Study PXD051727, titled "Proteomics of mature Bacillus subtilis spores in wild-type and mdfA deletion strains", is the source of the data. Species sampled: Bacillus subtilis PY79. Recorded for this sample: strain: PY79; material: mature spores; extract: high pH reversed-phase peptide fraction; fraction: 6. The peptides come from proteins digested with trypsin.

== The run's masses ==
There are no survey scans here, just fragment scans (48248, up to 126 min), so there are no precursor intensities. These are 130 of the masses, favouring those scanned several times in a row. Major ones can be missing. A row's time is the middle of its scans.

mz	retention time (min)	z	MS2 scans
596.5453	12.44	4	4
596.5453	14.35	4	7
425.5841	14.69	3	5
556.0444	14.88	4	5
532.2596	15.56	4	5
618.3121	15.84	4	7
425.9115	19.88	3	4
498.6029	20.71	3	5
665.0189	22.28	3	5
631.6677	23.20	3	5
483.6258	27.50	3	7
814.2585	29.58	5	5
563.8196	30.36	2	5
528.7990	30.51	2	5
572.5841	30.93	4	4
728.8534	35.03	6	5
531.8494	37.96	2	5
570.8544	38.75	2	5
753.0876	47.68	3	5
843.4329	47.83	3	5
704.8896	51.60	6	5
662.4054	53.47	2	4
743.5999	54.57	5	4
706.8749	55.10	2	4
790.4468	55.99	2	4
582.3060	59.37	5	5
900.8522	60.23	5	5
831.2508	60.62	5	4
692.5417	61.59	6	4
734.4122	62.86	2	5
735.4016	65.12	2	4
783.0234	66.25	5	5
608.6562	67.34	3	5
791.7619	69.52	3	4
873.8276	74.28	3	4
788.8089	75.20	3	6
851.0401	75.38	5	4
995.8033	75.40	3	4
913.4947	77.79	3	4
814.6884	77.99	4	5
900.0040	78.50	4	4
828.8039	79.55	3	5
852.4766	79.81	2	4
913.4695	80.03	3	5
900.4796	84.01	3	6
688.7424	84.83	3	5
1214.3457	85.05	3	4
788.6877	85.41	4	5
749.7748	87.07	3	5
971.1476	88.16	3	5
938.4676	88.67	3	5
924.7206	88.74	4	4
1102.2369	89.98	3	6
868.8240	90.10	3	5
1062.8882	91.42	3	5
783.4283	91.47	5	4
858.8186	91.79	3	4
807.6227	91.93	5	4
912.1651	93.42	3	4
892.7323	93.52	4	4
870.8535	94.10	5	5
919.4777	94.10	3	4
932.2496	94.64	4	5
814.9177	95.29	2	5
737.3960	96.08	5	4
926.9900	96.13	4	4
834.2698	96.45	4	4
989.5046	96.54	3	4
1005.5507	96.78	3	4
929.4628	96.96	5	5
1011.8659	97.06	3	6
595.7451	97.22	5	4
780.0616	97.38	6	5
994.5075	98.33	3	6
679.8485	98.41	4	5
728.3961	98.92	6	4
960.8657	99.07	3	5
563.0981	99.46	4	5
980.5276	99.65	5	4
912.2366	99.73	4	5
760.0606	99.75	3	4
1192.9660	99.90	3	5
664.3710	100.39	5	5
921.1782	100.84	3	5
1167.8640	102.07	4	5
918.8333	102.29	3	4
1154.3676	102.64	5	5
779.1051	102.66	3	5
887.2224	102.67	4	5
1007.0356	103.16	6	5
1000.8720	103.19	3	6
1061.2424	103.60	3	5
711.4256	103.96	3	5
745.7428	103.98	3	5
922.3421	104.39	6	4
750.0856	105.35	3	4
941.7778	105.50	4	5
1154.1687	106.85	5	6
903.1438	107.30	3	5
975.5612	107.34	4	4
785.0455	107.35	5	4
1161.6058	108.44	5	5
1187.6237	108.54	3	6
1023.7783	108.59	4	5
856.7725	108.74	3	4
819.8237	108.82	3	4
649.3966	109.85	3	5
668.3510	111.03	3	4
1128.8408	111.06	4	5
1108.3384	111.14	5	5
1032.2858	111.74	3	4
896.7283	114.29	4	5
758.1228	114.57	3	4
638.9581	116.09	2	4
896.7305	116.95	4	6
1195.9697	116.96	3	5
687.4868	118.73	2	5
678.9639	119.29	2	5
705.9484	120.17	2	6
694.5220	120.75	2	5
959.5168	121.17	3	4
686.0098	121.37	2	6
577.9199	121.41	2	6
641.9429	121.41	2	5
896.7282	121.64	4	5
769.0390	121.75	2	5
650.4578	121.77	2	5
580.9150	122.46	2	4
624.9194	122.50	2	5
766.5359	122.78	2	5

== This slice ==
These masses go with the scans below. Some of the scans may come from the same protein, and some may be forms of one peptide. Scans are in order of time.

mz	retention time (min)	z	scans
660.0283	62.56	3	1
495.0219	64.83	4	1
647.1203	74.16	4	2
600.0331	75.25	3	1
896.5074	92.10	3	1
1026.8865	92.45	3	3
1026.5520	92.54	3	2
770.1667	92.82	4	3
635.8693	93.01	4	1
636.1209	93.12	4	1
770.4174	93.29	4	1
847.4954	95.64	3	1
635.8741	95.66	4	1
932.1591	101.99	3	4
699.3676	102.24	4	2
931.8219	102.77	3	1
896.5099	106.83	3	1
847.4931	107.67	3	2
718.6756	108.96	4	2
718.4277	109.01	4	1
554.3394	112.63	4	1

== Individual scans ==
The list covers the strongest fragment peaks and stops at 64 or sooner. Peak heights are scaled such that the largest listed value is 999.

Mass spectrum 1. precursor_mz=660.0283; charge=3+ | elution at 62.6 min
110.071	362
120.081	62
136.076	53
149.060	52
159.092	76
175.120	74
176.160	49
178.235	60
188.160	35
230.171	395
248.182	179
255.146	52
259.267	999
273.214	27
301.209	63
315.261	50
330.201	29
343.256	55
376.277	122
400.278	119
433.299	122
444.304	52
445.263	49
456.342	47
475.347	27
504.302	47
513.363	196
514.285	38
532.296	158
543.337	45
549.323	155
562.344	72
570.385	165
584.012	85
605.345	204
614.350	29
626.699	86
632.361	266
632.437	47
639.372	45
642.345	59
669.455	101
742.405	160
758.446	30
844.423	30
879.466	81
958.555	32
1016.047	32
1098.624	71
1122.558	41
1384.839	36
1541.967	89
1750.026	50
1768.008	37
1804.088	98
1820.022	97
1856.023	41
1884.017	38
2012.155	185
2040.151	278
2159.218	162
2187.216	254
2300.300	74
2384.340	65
Likeliest peptide: [+229.1629]-LINVWGADHHGYIPR via the M+1 peak, 99%
Marked peaks: y1 175.120; y5 605.345; y6 742.405; y7 879.466; y10 1122.558; b1 343.256; b2 456.342; b3 570.385; b4 669.455; b8 1098.624; y2-17 255.146; a1 315.261; Imm-H 110.071; Imm-Y 136.076; Imm-W 159.092; cleaved tag 230.171

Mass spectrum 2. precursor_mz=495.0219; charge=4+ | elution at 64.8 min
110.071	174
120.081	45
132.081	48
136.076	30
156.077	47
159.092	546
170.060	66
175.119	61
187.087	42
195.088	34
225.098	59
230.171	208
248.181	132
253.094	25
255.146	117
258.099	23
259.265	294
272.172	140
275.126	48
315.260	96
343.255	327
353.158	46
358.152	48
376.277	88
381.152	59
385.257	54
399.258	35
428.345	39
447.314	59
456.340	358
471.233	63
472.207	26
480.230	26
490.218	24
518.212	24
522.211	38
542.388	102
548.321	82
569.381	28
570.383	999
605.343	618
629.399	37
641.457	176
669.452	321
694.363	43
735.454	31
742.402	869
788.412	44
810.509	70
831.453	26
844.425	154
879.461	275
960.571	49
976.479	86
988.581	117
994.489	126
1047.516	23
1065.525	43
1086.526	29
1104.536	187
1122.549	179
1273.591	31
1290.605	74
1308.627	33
Likeliest peptide: [+229.1629]-LINVWGADHHGYIPR, 99%
Marked peaks: y1 175.119; y2 272.172; y3 385.257; y4 548.321; y5 605.343; y6 742.402; y7 879.461; y8 994.489; y9 1065.525; y10 1122.549; y11 1308.627; b1 343.255; b2 456.340; b3 570.383; b4 669.452; y2-17 255.146; y8-18 976.479; y9-18 1047.516; y10-18 1104.536; y11-18 1290.605; a1 315.260; a2 428.345; a3 542.388; a4 641.457; internal-HG 195.088; internal-DH-28 225.098; internal-DH 253.094; internal-HH 275.126; internal-HGY 358.152; internal-GADH 381.152; internal-HGYI 471.233; Imm-H 110.071; Imm-Y 136.076; Imm-W 159.092; cleaved tag 230.171

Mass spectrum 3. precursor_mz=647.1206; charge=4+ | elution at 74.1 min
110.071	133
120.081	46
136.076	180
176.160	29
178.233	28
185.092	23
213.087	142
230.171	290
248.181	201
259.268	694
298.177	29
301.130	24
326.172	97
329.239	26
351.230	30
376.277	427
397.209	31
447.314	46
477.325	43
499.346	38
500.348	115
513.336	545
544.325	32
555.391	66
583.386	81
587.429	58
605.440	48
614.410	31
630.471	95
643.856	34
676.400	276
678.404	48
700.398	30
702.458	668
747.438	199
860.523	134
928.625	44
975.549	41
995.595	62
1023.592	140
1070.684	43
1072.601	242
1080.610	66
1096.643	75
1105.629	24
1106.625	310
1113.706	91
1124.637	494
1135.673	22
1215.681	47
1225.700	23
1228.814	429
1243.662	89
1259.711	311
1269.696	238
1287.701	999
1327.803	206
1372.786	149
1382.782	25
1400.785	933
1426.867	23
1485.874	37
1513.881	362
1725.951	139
Likeliest peptide: [+229.1629]-K[+229.1629]DGTYTYLLPDIAYHK[+229.1629], 99%
Marked peaks: y1 376.277; y2 513.336; y3 676.400; y4 747.438; y6 975.549; y7 1072.601; b1 587.429; b2 702.458; b4 860.523; b5 1023.592; b6 1124.637; b7 1287.701; b8 1400.785; b9 1513.881; b11 1725.951; b6-18 1106.625; b7-18 1269.696; b8-18 1382.782; a5 995.595; a6 1096.643; a7 1259.711; a8 1372.786; a9 1485.874; internal-PD-28 185.092; internal-PD 213.087; internal-YH 301.130; internal-LPD 326.172; internal-PDIA 397.209; Imm-H 110.071; Imm-Y 136.076; cleaved tag 230.171

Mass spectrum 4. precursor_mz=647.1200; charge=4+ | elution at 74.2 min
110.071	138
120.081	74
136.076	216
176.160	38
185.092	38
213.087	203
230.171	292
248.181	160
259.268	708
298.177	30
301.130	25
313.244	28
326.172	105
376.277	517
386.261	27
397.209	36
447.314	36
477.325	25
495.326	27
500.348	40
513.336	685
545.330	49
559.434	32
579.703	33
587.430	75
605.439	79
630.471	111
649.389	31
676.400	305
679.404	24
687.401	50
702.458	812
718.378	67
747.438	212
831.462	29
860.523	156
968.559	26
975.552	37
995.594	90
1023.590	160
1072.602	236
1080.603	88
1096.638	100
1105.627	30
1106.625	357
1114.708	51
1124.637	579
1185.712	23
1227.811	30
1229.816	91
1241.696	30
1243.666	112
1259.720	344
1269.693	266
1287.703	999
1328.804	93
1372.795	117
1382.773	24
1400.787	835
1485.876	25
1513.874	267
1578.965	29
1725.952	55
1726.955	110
The same precursor as scan 3 and at about the same time. Recurring here: scan 3's b9, b11, y1, y2, y3, y4, y6 and y7.
Likeliest peptide: [+229.1629]-K[+229.1629]DGTYTYLLPDIAYHK[+229.1629], 99%
Marked peaks: y1 376.277; y2 513.336; y3 676.400; y4 747.438; y6 975.552; y7 1072.602; b1 587.430; b2 702.458; b4 860.523; b5 1023.590; b6 1124.637; b7 1287.703; b8 1400.787; b9 1513.874; b11 1725.952; y2-18 495.326; b6-18 1106.625; b7-18 1269.693; b8-18 1382.773; a1 559.434; a5 995.594; a6 1096.638; a8 1372.795; a9 1485.876; internal-PD-28 185.092; internal-PD 213.087; internal-YH 301.130; internal-LPD 326.172; internal-PDIA 397.209; Imm-H 110.071; Imm-Y 136.076; cleaved tag 230.171; b11 13C 1726.955

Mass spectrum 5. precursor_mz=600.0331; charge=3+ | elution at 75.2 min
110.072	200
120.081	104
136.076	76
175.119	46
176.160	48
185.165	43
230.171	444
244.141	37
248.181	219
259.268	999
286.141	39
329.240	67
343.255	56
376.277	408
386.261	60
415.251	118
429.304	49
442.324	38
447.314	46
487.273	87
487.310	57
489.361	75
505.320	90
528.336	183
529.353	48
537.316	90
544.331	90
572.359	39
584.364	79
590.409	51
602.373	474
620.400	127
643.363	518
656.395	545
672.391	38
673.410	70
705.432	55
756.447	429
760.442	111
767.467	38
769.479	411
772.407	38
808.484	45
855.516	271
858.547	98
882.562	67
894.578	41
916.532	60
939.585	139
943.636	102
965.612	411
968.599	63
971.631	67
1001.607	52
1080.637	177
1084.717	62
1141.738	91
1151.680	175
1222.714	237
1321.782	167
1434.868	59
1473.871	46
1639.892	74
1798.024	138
Likeliest peptide: [+229.1629]-NALQLIGVSAPEK[+229.1629], 99%
Marked peaks: y1 376.277; y2 505.320; y3 602.373; y4 673.410; y5 760.442; y7 916.532; b2 415.251; b3 528.336; b4 656.395; b5 769.479; b6 882.562; b7 939.585; y2-18 487.310; y3-18 584.364; cleaved tag 230.171

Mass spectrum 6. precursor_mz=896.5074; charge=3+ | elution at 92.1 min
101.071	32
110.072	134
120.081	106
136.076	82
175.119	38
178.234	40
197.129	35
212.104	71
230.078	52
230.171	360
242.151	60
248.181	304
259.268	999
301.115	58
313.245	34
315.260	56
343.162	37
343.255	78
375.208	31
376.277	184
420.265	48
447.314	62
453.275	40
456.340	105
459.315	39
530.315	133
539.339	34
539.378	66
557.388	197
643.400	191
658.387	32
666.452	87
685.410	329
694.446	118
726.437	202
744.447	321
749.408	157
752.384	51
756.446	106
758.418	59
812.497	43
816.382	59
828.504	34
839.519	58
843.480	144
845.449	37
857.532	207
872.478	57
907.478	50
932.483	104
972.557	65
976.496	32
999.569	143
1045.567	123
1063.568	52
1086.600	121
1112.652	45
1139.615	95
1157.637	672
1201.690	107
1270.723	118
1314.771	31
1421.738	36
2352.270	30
Likeliest peptide: [+229.1629]-ATQITLN[+0.9840]NALQLIGVSAPEK[+229.1629]M[+15.9949], 90%
Marked peaks: y4 749.408; y4^2 375.208; y6 907.478; y8 1063.568; b3 530.315; b4 643.400; b5 744.447; b6 857.532; b7 972.557; b8 1086.600; b9 1157.637; b10 1270.723; y2-64 459.315; y4-64 685.410; y5-64 756.446; y6-64 843.480; y8-64 999.569; y8-18 1045.567; y9-64 1112.652; b5-18 726.437; b6-18 839.519; internal-N[+0.9840]NA 301.115; internal-LN[+0.9840]N 343.162; Imm-Q 101.071; cleaved tag 230.171

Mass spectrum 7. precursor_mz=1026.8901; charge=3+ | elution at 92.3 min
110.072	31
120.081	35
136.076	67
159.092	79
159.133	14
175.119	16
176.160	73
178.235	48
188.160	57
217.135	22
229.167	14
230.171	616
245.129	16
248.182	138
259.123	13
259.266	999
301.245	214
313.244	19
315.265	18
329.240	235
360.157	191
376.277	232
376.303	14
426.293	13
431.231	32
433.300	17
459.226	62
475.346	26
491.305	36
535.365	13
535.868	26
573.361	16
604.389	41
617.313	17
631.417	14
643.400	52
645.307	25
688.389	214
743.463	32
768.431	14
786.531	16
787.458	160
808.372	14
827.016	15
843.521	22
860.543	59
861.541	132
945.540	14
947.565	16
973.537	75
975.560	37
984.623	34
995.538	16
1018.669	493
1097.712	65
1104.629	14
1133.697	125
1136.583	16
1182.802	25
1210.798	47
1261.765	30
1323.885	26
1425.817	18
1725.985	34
Likeliest peptide: [+229.1629]-VPFDVWYSETSLYQN[+0.9840]GK[+229.1629]IDK[+229.1629] via the M+1 peak, 90%
Marked peaks: y1 376.277; y2 491.305; y3 604.389; y5 1018.669; y6 1133.697; y7 1261.765; y11 1725.985; b1 329.240; b2 426.293; b3 573.361; b4 688.389; b5 787.458; b6 973.537; a1 301.245; a6 945.540; internal-PFD 360.157; internal-PFDV 459.226; internal-N[+0.9840]GK[+229.1629]I 643.400; internal-PFDVW 645.307; internal-PFDVWY 808.372; Imm-F 120.081; Imm-Y 136.076; Imm-W 159.092; cleaved tag 230.171

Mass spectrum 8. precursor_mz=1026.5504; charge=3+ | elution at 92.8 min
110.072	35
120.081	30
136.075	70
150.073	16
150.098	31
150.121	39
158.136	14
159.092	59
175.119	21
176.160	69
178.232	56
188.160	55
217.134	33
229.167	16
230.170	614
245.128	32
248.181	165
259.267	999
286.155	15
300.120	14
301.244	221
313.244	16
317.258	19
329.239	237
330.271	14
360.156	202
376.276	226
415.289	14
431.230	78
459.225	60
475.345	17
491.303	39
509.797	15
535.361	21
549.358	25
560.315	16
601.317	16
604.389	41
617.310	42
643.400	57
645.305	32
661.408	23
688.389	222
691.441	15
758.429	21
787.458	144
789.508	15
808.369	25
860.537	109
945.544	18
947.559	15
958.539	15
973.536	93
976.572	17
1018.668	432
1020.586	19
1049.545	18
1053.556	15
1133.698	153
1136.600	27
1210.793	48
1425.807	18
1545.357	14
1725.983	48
Likeliest peptide: [+229.1629]-VPFDVWYSETSLYQN[+0.9840]GK[+229.1629]IDK[+229.1629], 99%
Marked peaks: y1 376.276; y2 491.303; y3 604.389; y5 1018.668; y6 1133.698; y11 1725.983; b1 329.239; b4 688.389; b5 787.458; b6 973.536; b7 1136.600; a1 301.244; a6 945.544; internal-PFD 360.156; internal-PFDV 459.225; internal-N[+0.9840]GK[+229.1629]I 643.400; internal-PFDVW 645.305; internal-PFDVWY 808.369; Imm-F 120.081; Imm-Y 136.075; Imm-W 159.092; cleaved tag 230.170

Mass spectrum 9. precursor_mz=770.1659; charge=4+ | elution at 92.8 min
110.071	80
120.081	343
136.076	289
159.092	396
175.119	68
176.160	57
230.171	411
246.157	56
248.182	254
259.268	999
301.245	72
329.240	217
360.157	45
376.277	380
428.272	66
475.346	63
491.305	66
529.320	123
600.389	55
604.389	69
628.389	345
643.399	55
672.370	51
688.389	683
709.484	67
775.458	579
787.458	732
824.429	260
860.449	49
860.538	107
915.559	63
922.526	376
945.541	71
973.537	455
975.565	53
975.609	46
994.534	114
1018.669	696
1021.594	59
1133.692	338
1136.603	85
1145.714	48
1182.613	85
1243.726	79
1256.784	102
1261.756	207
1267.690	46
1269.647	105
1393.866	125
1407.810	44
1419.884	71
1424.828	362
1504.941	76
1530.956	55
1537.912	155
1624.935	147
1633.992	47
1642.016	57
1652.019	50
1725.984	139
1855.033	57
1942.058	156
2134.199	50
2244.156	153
Same neutral mass as scan 8, at another charge and at about the same time. Shared peaks include that scan's b6, b7, y1, y2, y3, y5, y6 and y11.
Likeliest peptide: [+229.1629]-VPFDVWYSETSLYQN[+0.9840]GK[+229.1629]IDK[+229.1629], 99%
Marked peaks: y1 376.277; y2 491.305; y2^2 246.157; y3 604.389; y5 1018.669; y6 1133.692; y7 1261.756; y8 1424.828; y9 1537.912; y10 1624.935; y11 1725.984; y12 1855.033; y13 1942.058; b1 329.240; b4 688.389; b5 787.458; b6 973.537; b7 1136.603; a1 301.245; a6 945.541; internal-PFD 360.157; internal-N[+0.9840]GK[+229.1629]I 643.399; Imm-F 120.081; Imm-Y 136.076; Imm-W 159.092; cleaved tag 230.171

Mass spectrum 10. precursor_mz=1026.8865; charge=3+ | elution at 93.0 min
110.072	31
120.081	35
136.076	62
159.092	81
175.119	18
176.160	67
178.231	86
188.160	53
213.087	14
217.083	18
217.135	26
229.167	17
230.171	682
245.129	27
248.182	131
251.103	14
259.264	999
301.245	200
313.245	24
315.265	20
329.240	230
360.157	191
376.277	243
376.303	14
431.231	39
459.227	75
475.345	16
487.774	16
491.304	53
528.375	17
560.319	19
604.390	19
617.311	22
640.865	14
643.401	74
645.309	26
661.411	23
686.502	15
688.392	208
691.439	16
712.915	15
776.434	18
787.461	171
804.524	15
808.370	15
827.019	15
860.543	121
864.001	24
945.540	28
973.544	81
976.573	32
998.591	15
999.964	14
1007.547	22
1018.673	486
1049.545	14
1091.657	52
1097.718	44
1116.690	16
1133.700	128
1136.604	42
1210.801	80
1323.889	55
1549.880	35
Likeliest peptide: [+229.1629]-VPFDVWYSETSLYQN[+0.9840]GK[+229.1629]IDK[+229.1629] via the M+1 peak, 90%
Marked peaks: y1 376.277; y2 491.304; y3 604.390; y5 1018.673; y6 1133.700; y8^2 712.915; b1 329.240; b4 688.392; b5 787.461; b6 973.544; b7 1136.604; a1 301.245; a6 945.540; internal-PFD 360.157; internal-PFDV 459.227; internal-GK[+229.1629]I 528.375; internal-N[+0.9840]GK[+229.1629]I 643.401; internal-PFDVW 645.309; internal-PFDVWY 808.370; Imm-F 120.081; Imm-Y 136.076; Imm-W 159.092; cleaved tag 230.171

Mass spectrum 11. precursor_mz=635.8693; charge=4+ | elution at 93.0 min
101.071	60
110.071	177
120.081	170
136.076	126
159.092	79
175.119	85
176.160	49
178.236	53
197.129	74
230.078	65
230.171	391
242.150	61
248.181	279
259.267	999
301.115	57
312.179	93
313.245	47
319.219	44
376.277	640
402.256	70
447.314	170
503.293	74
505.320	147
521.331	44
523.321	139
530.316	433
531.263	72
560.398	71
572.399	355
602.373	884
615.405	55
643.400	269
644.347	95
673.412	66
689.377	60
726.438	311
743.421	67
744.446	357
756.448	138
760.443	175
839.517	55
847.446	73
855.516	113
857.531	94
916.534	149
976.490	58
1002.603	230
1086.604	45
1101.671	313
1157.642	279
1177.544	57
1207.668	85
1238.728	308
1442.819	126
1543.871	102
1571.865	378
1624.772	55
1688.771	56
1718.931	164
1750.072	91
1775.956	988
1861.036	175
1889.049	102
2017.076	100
Compared with scan 6, this peptide measures about 147.05 Da lighter. Shared peaks include that scan's b3, b4, b5, b6, b8 and b9. Shifted by that mass: that scan's y6 to 760.443 (y5 here), y8 to 916.534 (y7 here).
Likeliest peptide: [+229.1629]-ATQITLNN[+0.9840]ALQLIGVSAPEK[+229.1629], 65%; alternatively [+229.1629]-ATQITLN[+0.9840]NALQLIGVSAPEK[+229.1629], 35%
Too few site-determining ions to place the modification firmly.
Marked peaks for the first candidate: y1 376.277; y2 505.320; y3 602.373; y4 673.412; y5 760.443; y7 916.534; b2 402.256; b3 530.316; b4 643.400; b5 744.446; b6 857.531; b8 1086.604; b9 1157.642; y5-17 743.421; b5-18 726.438; b6-18 839.517; a4 615.405; internal-NN[+0.9840]A 301.115; Imm-Q 101.071; cleaved tag 230.171

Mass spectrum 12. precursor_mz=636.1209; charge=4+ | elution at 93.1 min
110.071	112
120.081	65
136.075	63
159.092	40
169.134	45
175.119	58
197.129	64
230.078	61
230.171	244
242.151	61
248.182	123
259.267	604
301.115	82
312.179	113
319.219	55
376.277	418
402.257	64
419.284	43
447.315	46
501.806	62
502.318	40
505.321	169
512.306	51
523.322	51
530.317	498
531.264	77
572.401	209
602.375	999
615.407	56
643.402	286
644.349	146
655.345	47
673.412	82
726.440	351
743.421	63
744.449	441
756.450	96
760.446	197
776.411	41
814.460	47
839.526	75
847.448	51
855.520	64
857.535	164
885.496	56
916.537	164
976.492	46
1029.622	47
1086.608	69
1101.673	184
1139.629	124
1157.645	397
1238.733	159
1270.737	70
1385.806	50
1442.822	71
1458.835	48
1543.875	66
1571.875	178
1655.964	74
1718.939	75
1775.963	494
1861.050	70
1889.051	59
Likeliest peptide: [+229.1629]-ATQITLN[+0.9840]NALQLIGVSAPEK[+229.1629] via the M+1 peak, 60%; alternatively [+229.1629]-ATQITLNN[+0.9840]ALQ[+0.9840]LIGVSAPEK[+229.1629], 20%; alternatively [+229.1629]-ATQITLN[+0.9840]NALQ[+0.9840]LIGVSAPEK[+229.1629], 10%
Marked peaks for the first candidate: y1 376.277; y2 505.321; y3 602.375; y4 673.412; y5 760.446; y7 916.537; y8 1029.622; b2 402.257; b3 530.317; b4 643.402; b5 744.449; b6 857.535; b8 1086.608; b9 1157.645; b10 1270.737; y5-17 743.421; b3-18 512.306; b5-18 726.440; b6-18 839.526; b9-18 1139.629; a3 502.318; a4 615.407; internal-N[+0.9840]N 230.078; internal-QI 242.151; internal-N[+0.9840]NA 301.115; cleaved tag 230.171

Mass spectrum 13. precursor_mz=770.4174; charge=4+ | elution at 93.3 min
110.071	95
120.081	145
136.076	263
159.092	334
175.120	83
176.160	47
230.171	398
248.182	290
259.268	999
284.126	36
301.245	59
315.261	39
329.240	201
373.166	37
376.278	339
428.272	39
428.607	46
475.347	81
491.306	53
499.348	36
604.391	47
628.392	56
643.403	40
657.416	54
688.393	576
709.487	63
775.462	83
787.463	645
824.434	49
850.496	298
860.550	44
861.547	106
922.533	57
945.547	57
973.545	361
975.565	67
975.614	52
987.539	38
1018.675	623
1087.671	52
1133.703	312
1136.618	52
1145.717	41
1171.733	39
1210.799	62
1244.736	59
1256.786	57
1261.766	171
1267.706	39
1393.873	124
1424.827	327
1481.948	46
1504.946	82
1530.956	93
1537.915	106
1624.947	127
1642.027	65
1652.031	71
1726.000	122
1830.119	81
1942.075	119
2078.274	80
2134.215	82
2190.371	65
Likeliest peptide: [+229.1629]-VPFDVWYSETSLYQN[+0.9840]GK[+229.1629]IDK[+229.1629] via the M+1 peak, 90%
Marked peaks: y1 376.278; y2 491.306; y3 604.391; y5 1018.675; y6 1133.703; y7 1261.766; y8 1424.827; y9 1537.915; y10 1624.947; y11 1726.000; y13 1942.075; b1 329.240; b4 688.393; b5 787.463; b6 973.545; b7 1136.618; y7-17 1244.736; a1 301.245; a6 945.547; internal-N[+0.9840]GK[+229.1629]I 643.403; Imm-F 120.081; Imm-Y 136.076; Imm-W 159.092; cleaved tag 230.171

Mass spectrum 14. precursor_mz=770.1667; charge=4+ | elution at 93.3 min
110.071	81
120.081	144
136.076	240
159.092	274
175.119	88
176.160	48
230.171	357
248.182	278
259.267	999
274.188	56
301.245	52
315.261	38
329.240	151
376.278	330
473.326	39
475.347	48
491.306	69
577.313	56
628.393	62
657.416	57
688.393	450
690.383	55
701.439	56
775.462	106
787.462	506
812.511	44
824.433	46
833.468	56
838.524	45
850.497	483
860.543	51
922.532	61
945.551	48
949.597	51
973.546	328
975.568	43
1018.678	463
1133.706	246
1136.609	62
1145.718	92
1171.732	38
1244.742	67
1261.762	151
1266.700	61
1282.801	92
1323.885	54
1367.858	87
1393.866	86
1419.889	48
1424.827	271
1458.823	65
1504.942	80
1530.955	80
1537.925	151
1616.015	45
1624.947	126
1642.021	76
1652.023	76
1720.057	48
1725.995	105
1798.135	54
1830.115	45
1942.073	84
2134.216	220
Same precursor as scan 9. Recurring here: scan 9's y5, y6, y7, y8, y9, y10, y11 and y13.
Likeliest peptide: [+229.1629]-VPFDVWYSETSLYQN[+0.9840]GK[+229.1629]IDK[+229.1629], 99%
Marked peaks: y1 376.278; y2 491.306; y5 1018.678; y6 1133.706; y7 1261.762; y8 1424.827; y9 1537.925; y10 1624.947; y11 1725.995; y13 1942.073; b1 329.240; b4 688.393; b5 787.462; b6 973.546; b7 1136.609; y7-17 1244.742; a1 301.245; a6 945.551; Imm-F 120.081; Imm-Y 136.076; Imm-W 159.092; cleaved tag 230.171

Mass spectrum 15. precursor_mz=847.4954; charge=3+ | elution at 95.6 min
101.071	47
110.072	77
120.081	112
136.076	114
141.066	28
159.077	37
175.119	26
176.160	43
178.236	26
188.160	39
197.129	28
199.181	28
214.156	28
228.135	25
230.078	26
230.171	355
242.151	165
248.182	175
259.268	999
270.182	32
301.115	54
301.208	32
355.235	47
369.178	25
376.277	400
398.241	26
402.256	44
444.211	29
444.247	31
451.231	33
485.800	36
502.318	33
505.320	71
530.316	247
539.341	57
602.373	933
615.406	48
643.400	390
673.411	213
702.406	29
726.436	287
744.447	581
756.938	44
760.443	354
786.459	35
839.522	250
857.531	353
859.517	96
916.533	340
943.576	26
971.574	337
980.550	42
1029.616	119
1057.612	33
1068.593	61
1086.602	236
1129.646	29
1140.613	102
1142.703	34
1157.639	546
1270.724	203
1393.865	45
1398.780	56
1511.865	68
Compared with scan 6, this peptide measures about 147.04 Da lighter. The peaks in common include that scan's b3, b4, b5, b6, b8, b9 and b10. Moved by the same mass: scan 6's y4 to 602.373 (y3 here), y6 to 760.443 (y5 here), y8 to 916.533 (y7 here).
Likeliest peptide: [+229.1629]-ATQITLNN[+0.9840]ALQLIGVSAPEK[+229.1629], 98%
Marked peaks: y1 376.277; y2 505.320; y3 602.373; y4 673.411; y5 760.443; y6 859.517; y7 916.533; y8 1029.616; y9 1142.703; b1 301.208; b2 402.256; b3 530.316; b4 643.400; b5 744.447; b6 857.531; b7 971.574; b8 1086.602; b9 1157.639; b10 1270.724; b11 1398.780; b12 1511.865; b5-18 726.436; b6-18 839.522; b8-18 1068.593; b9-17 1140.613; a3 502.318; a4 615.406; a7 943.576; a9 1129.646; internal-SA-18 141.066; internal-SA 159.077; internal-QI-28 214.156; internal-LN 228.135; internal-NN[+0.9840] 230.078; internal-QI 242.151; internal-IGV 270.182; internal-NN[+0.9840]A 301.115; internal-LQL 355.235; internal-TLNN[+0.9840] 444.211; internal-TQIT 444.247; Imm-Q 101.071; cleaved tag 230.171

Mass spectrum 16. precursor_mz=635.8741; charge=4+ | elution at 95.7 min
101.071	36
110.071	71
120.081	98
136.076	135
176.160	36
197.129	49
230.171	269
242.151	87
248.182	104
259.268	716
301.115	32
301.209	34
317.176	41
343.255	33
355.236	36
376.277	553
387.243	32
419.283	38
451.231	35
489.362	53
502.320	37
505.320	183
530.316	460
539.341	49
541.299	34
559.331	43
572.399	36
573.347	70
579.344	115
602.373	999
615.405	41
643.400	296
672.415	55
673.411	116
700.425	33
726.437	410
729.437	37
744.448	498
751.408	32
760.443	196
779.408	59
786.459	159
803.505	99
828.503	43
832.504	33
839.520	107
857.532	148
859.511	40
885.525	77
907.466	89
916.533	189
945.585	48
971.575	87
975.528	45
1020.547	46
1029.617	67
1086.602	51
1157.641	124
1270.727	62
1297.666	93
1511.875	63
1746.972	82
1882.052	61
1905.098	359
The same neutral mass as scan 15, at another charge and at about the same time. Recurring here: that scan's y1, y2, y3, y4, y5, y6, y7 and y8.
Likeliest peptide: [+229.1629]-ATQITLNN[+0.9840]ALQLIGVSAPEK[+229.1629], 95%
Marked peaks: y1 376.277; y2 505.320; y3 602.373; y4 673.411; y5 760.443; y6 859.511; y7 916.533; y8 1029.617; b1 301.209; b3 530.316; b4 643.400; b5 744.448; b6 857.532; b7 971.575; b8 1086.602; b9 1157.641; b10 1270.727; b12 1511.875; b5-18 726.437; b6-18 839.520; a3 502.320; a4 615.405; internal-QI 242.151; internal-NN[+0.9840]A 301.115; internal-LQL 355.236; Imm-Q 101.071; cleaved tag 230.171

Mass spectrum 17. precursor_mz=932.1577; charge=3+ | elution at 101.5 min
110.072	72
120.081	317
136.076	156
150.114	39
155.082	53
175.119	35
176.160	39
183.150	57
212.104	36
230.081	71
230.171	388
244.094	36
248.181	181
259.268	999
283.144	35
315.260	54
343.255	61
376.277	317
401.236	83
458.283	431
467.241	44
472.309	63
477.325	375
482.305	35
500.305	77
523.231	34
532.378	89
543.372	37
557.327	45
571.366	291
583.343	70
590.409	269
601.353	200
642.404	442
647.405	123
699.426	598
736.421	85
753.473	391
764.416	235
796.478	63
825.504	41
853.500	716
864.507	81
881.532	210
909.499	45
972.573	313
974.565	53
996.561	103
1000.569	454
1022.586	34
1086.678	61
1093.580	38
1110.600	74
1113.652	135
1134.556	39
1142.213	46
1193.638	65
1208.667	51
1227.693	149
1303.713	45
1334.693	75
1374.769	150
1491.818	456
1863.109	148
Likeliest peptide: [+229.1629]-LDIAGPGFINFYM[+15.9949]NN[+0.9840]QYLTK[+229.1629], 98%
Marked peaks: y1 376.277; y2 477.325; y3 590.409; y4 753.473; y5 881.532; y6 996.561; y7 1110.600; b1 343.255; b2 458.283; b3 571.366; b4 642.404; b5 699.426; b6 796.478; b7 853.500; b8 1000.569; b9 1113.652; b10 1227.693; b11 1374.769; y5-17 864.507; y7-17 1093.580; y8-64 1193.638; a1 315.260; a3 543.372; a7 825.504; a8 972.573; internal-GP 155.082; internal-GPG 212.104; internal-N[+0.9840]Q 244.094; Imm-F 120.081; Imm-Y 136.076; cleaved tag 230.171

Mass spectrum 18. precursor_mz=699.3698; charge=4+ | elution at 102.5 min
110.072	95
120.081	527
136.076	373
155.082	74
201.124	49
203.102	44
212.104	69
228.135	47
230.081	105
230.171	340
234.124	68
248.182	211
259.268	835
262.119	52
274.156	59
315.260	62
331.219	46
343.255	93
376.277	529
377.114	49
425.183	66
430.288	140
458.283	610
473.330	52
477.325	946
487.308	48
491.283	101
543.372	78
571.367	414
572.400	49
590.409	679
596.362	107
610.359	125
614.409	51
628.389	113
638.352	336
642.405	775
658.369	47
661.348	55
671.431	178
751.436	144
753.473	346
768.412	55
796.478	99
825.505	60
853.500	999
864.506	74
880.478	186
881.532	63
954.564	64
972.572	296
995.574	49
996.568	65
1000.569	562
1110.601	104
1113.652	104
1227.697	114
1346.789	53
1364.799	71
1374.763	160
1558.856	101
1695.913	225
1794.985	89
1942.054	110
Same neutral mass as scan 17, in a different charge state. A modification may sit on another residue here, which would move the fragments between the two sites. The peaks in common include scan 17's b10, b11, y1, y2, y3, y4, y5 and y7.
Likeliest peptide: [+229.1629]-LDIAGPGFINFYM[+15.9949]N[+0.9840]NQYLTK[+229.1629], 55%; alternatively [+229.1629]-LDIAGPGFINFYM[+15.9949]NN[+0.9840]QYLTK[+229.1629], 30%; alternatively other, 15%
Marked peaks for the first candidate: y1 376.277; y2 477.325; y3 590.409; y4 753.473; y5 881.532; y6 995.574; y7 1110.601; b1 343.255; b2 458.283; b3 571.367; b4 642.405; b6 796.478; b7 853.500; b8 1000.569; b9 1113.652; b10 1227.697; b11 1374.763; y3-18 572.400; y5-17 864.506; a1 315.260; a2 430.288; a3 543.372; a4 614.409; a7 825.505; a8 972.572; internal-GP 155.082; internal-GPG 212.104; internal-IN 228.135; internal-NF-28 234.124; internal-NF 262.119; internal-M[+15.9949]N[+0.9840]N 377.114; internal-NFY 425.183; Imm-F 120.081; Imm-Y 136.076; cleaved tag 230.171

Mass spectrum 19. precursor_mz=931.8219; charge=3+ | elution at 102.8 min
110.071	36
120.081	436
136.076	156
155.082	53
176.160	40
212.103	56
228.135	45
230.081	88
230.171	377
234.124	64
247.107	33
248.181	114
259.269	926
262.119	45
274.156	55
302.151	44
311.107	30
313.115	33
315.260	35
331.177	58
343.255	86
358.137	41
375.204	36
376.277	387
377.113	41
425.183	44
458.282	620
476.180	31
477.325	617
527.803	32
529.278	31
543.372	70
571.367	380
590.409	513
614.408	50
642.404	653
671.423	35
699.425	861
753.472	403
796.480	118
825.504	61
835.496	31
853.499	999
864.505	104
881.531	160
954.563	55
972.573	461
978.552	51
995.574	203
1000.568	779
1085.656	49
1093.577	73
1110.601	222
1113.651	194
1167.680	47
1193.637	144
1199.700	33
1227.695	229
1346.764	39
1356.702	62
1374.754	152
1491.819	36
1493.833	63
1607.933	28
Compared with scan 17, this peptide measures about 1.01 Da lighter. The peaks in common include scan 17's b9, b10, b11, y1, y2, y3, y4 and y5. Shifted by that mass: scan 17's y6 to 995.574.
Likeliest peptide: [+229.1629]-LDIAGPGFINFYM[+15.9949]NNQYLTK[+229.1629], 90%
Marked peaks: y1 376.277; y2 477.325; y3 590.409; y4 753.472; y5 881.531; y6 995.574; b1 343.255; b2 458.282; b3 571.367; b4 642.404; b5 699.425; b6 796.480; b7 853.499; b8 1000.568; b9 1113.651; b10 1227.695; b11 1374.754; y5-17 864.505; y6-17 978.552; b7-18 835.496; a1 315.260; a3 543.372; a4 614.408; a7 825.504; a8 972.573; a9 1085.656; a10 1199.700; a11 1346.764; internal-GP 155.082; internal-GPG 212.103; internal-IN 228.135; internal-NF-28 234.124; internal-NF 262.119; internal-PGF 302.151; internal-YM[+15.9949] 311.107; internal-FIN 375.204; internal-NFY 425.183; internal-PGFIN 529.278; Imm-F 120.081; Imm-Y 136.076; cleaved tag 230.171

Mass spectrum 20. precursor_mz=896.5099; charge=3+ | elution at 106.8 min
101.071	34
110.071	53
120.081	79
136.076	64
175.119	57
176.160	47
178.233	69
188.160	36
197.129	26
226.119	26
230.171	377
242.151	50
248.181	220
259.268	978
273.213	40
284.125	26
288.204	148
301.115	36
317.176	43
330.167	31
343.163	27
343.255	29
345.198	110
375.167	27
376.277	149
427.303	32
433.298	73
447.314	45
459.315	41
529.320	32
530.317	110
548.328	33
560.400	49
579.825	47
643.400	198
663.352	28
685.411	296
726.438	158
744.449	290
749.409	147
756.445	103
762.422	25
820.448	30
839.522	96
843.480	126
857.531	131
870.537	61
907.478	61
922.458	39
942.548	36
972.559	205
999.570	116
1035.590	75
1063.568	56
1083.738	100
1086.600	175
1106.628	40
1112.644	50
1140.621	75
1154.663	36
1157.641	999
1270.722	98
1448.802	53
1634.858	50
Same precursor as scan 6, but 15 min later. The peaks in common include that scan's b6, b7, b8, b9, b10, y4, y6 and y8.
Likeliest peptide: [+229.1629]-ATQITLN[+0.9840]NALQLIGVSAPEK[+229.1629]M[+15.9949], 95%
Marked peaks: y4 749.409; y5 820.448; y6 907.478; y8 1063.568; b3 530.317; b4 643.400; b5 744.449; b6 857.531; b7 972.559; b8 1086.600; b9 1157.641; b10 1270.722; y2-64 459.315; y4-64 685.411; y5-64 756.445; y6-64 843.480; y7-64 942.548; y8-64 999.570; y9-18^2 579.825; b5-18 726.438; b6-18 839.522; b9-17 1140.621; a1 273.213; internal-QI 242.151; internal-N[+0.9840]NA 301.115; internal-TLN[+0.9840] 330.167; internal-LN[+0.9840]N 343.163; Imm-Q 101.071; cleaved tag 230.171

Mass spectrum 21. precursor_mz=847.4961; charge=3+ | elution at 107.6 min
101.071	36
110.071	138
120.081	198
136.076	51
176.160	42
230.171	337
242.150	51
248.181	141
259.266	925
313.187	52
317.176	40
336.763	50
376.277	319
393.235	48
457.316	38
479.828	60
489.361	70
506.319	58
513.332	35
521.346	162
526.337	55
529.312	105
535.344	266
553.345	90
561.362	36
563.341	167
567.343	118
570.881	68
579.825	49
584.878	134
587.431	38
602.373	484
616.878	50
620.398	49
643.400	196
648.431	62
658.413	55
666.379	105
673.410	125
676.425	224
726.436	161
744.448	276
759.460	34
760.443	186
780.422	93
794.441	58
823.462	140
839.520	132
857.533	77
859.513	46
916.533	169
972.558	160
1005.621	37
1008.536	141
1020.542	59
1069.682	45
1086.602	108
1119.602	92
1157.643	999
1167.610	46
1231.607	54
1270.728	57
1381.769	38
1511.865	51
Same neutral mass as scan 16, in a different charge state, but 12 min later. A modification may sit on another residue here, which would move the fragments between the two sites. Shared peaks include scan 16's b10, b12, y1, y3, y4, y5, y6 and y7.
Likeliest peptide: [+229.1629]-ATQITLN[+0.9840]NALQLIGVSAPEK[+229.1629], 98%
Marked peaks: y1 376.277; y3 602.373; y4 673.410; y5 760.443; y6 859.513; y7 916.533; b4 643.400; b5 744.448; b6 857.533; b7 972.558; b8 1086.602; b9 1157.643; b10 1270.728; b12 1511.865; y9-17^2 563.341; b5-18 726.436; b6-18 839.520; b11-17 1381.769; internal-QI 242.150; internal-ALQ 313.187; Imm-Q 101.071; cleaved tag 230.171

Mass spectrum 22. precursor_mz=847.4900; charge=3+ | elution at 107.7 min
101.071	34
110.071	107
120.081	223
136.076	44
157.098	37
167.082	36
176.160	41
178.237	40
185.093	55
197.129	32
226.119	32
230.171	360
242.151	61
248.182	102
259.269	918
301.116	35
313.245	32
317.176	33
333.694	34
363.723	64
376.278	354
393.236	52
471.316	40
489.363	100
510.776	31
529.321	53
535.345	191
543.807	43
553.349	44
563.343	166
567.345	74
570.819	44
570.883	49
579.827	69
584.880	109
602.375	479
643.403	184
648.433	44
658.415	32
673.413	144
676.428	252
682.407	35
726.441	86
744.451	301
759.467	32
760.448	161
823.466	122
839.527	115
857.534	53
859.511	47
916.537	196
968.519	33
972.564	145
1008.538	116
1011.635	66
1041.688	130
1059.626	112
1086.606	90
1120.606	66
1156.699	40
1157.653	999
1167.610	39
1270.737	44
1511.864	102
The same precursor as scan 15, but 12 min later. A modification may sit on another residue here, which would move the fragments between the two sites. Recurring here: that scan's b10, b12, y1, y3, y4, y5, y6 and y7.
Likeliest peptide: [+229.1629]-ATQITLN[+0.9840]NALQLIGVSAPEK[+229.1629], 98%
Marked peaks: y1 376.278; y3 602.375; y4 673.413; y5 760.448; y6 859.511; y7 916.537; b4 643.403; b5 744.451; b6 857.534; b7 972.564; b8 1086.606; b9 1157.653; b10 1270.737; b12 1511.864; y9-17^2 563.343; b5-18 726.441; b6-18 839.527; internal-GV 157.098; internal-QI 242.151; internal-N[+0.9840]NA 301.116; Imm-Q 101.071; cleaved tag 230.171

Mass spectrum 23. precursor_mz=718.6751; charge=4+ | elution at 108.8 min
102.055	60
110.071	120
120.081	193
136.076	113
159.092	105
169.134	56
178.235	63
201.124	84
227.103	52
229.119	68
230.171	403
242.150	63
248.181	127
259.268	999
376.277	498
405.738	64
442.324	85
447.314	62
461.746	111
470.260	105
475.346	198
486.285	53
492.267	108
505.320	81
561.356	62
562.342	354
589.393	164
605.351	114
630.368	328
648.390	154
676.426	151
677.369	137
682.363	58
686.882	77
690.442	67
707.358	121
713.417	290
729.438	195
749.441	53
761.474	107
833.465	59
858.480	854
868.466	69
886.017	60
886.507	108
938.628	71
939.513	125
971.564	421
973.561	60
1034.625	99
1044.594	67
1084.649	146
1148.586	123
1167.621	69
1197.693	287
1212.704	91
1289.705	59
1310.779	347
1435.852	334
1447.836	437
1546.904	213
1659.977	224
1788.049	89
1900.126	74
Likeliest peptide: [+229.1629]-GTLEVEIIQLVHLYK[+229.1629]N[+0.9840]GEK[+229.1629], 99%
Marked peaks: y1 376.277; y2 505.320; y3 562.342; y4 677.369; y5 1034.625; y6 1197.693; y7 1310.779; y8 1447.836; y9 1546.904; y10 1659.977; y11 1788.049; b4 630.368; b5 729.438; b6 858.480; b7 971.564; b8 1084.649; b9 1212.704; y11-17^2 886.017; internal-EV-28 201.124; internal-EV 229.119; internal-IQ 242.150; internal-LYK[+229.1629]N[+0.9840] 749.441; Imm-E 102.055; Imm-H 110.071; Imm-Y 136.076; cleaved tag 230.171

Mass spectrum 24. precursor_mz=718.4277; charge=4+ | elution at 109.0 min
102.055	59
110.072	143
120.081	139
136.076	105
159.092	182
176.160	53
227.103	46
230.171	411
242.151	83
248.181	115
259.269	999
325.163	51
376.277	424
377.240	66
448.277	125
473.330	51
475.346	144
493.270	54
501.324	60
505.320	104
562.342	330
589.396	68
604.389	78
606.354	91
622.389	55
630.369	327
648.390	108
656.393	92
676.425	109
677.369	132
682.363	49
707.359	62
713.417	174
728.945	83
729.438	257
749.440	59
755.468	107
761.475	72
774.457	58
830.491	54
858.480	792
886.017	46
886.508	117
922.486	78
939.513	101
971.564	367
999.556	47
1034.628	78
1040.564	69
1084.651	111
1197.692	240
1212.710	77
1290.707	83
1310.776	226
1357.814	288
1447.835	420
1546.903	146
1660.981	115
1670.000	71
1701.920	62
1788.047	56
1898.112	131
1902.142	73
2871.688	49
Compared with scan 23, the neutral mass is about 0.99 Da lighter. The peaks in common include scan 23's b5, b6, b7, b8, b9, y1, y2 and y3.
Likeliest peptide: [+229.1629]-GTLEVEIIQLVHLYK[+229.1629]NGEK[+229.1629], 99%
Marked peaks: y1 376.277; y2 505.320; y3 562.342; b3 501.324; b4 630.369; b5 729.438; b6 858.480; b7 971.564; b8 1084.651; b9 1212.710; a3 473.330; Imm-E 102.055; Imm-H 110.072; Imm-Y 136.076; cleaved tag 230.171

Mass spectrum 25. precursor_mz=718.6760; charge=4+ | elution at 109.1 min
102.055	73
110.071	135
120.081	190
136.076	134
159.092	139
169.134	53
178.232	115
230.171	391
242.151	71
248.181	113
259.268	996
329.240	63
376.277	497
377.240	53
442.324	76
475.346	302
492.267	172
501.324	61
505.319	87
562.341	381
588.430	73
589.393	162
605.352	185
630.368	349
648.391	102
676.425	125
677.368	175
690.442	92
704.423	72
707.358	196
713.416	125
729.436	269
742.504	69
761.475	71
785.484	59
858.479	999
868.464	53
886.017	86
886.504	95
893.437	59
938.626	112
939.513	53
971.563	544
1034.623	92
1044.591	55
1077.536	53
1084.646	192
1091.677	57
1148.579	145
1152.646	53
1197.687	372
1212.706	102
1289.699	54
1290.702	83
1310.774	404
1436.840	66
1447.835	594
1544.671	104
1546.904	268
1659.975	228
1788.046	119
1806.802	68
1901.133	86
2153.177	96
Same precursor as scan 23 and at about the same time. Recurring here: scan 23's y4, y5, y6, y7, y8, y9, y10 and y11.
Likeliest peptide: [+229.1629]-GTLEVEIIQLVHLYK[+229.1629]N[+0.9840]GEK[+229.1629], 99%
Marked peaks: y1 376.277; y2 505.319; y3 562.341; y4 677.368; y5 1034.623; y6 1197.687; y7 1310.774; y8 1447.835; y9 1546.904; y10 1659.975; y11 1788.046; y12 1901.133; b3 501.324; b4 630.368; b5 729.436; b6 858.479; b7 971.563; b8 1084.646; b9 1212.706; y11-17^2 886.017; internal-IQ 242.151; Imm-E 102.055; Imm-H 110.071; Imm-Y 136.076; cleaved tag 230.171

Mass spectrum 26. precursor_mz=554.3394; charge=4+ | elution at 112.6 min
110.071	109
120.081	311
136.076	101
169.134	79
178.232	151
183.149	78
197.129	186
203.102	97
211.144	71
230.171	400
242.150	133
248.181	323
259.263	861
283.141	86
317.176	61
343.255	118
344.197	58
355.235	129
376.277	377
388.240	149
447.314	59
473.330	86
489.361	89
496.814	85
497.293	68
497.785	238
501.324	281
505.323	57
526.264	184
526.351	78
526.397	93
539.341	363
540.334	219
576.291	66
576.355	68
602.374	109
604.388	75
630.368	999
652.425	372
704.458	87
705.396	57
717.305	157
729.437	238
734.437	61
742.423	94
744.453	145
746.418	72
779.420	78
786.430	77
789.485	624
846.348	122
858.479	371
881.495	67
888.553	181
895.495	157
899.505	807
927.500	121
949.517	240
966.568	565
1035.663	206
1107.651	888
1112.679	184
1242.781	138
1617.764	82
Likeliest peptide: [+229.1629]-GTLEVEIIQLVHLYK[+229.1629] via the M+1 peak, 99%
Marked peaks: y1 376.277; y2 539.341; y3 652.425; y4 789.485; y5 888.553; y8 1242.781; b2 388.240; b3 501.324; b4 630.368; b5 729.437; b6 858.479; y7-17 1112.679; a3 473.330; a4 602.374; internal-IIQ 355.235; Imm-H 110.071; Imm-Y 136.076; cleaved tag 230.171

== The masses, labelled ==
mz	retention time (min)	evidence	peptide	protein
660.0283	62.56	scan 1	[+229.1629]-LINVWGADHHGYIPR via the M+1 peak	argS
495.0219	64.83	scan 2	[+229.1629]-LINVWGADHHGYIPR	argS
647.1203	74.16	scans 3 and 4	[+229.1629]-K[+229.1629]DGTYTYLLPDIAYHK[+229.1629]	argS
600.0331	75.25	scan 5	[+229.1629]-NALQLIGVSAPEK[+229.1629]	argS
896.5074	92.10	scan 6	[+229.1629]-ATQITLN[+0.9840]NALQLIGVSAPEK[+229.1629]M[+15.9949]	argS
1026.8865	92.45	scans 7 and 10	[+229.1629]-VPFDVWYSETSLYQN[+0.9840]GK[+229.1629]IDK[+229.1629] via the M+1 peak	argS
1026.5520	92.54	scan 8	[+229.1629]-VPFDVWYSETSLYQN[+0.9840]GK[+229.1629]IDK[+229.1629]	argS
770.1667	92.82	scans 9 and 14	[+229.1629]-VPFDVWYSETSLYQN[+0.9840]GK[+229.1629]IDK[+229.1629]	argS
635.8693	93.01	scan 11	[+229.1629]-ATQITLNN[+0.9840]ALQLIGVSAPEK[+229.1629] (site uncertain)	argS
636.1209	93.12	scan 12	[+229.1629]-ATQITLN[+0.9840]NALQLIGVSAPEK[+229.1629] via the M+1 peak (modification uncertain)	argS
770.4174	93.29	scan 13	[+229.1629]-VPFDVWYSETSLYQN[+0.9840]GK[+229.1629]IDK[+229.1629] via the M+1 peak	argS
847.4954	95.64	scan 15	[+229.1629]-ATQITLNN[+0.9840]ALQLIGVSAPEK[+229.1629]	argS
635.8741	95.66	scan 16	[+229.1629]-ATQITLNN[+0.9840]ALQLIGVSAPEK[+229.1629]	argS
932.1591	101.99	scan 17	[+229.1629]-LDIAGPGFINFYM[+15.9949]NN[+0.9840]QYLTK[+229.1629]	argS
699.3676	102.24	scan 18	[+229.1629]-LDIAGPGFINFYM[+15.9949]N[+0.9840]NQYLTK[+229.1629] (uncertain)	argS
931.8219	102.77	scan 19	[+229.1629]-LDIAGPGFINFYM[+15.9949]NNQYLTK[+229.1629]	argS
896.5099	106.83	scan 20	[+229.1629]-ATQITLN[+0.9840]NALQLIGVSAPEK[+229.1629]M[+15.9949]	argS
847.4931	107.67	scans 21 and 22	[+229.1629]-ATQITLN[+0.9840]NALQLIGVSAPEK[+229.1629]	argS
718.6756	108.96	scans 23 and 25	[+229.1629]-GTLEVEIIQLVHLYK[+229.1629]N[+0.9840]GEK[+229.1629]	argS
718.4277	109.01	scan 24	[+229.1629]-GTLEVEIIQLVHLYK[+229.1629]NGEK[+229.1629]	argS
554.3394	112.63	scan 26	[+229.1629]-GTLEVEIIQLVHLYK[+229.1629] via the M+1 peak	argS

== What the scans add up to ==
- Scans 1, 2, 3, 4, 5, 6, 7, 8, 9, 10, 11, 12, 13, 14, 15, 16, 17, 18, 19, 20, 21, 22, 23, 24, 25 and 26: 9 peptides of Arginine--tRNA ligase (argS, P46906). These scans cover residues 83-102, 255-274, 310-325, 335-349, 362-380 and 536-556 of its 556 residues.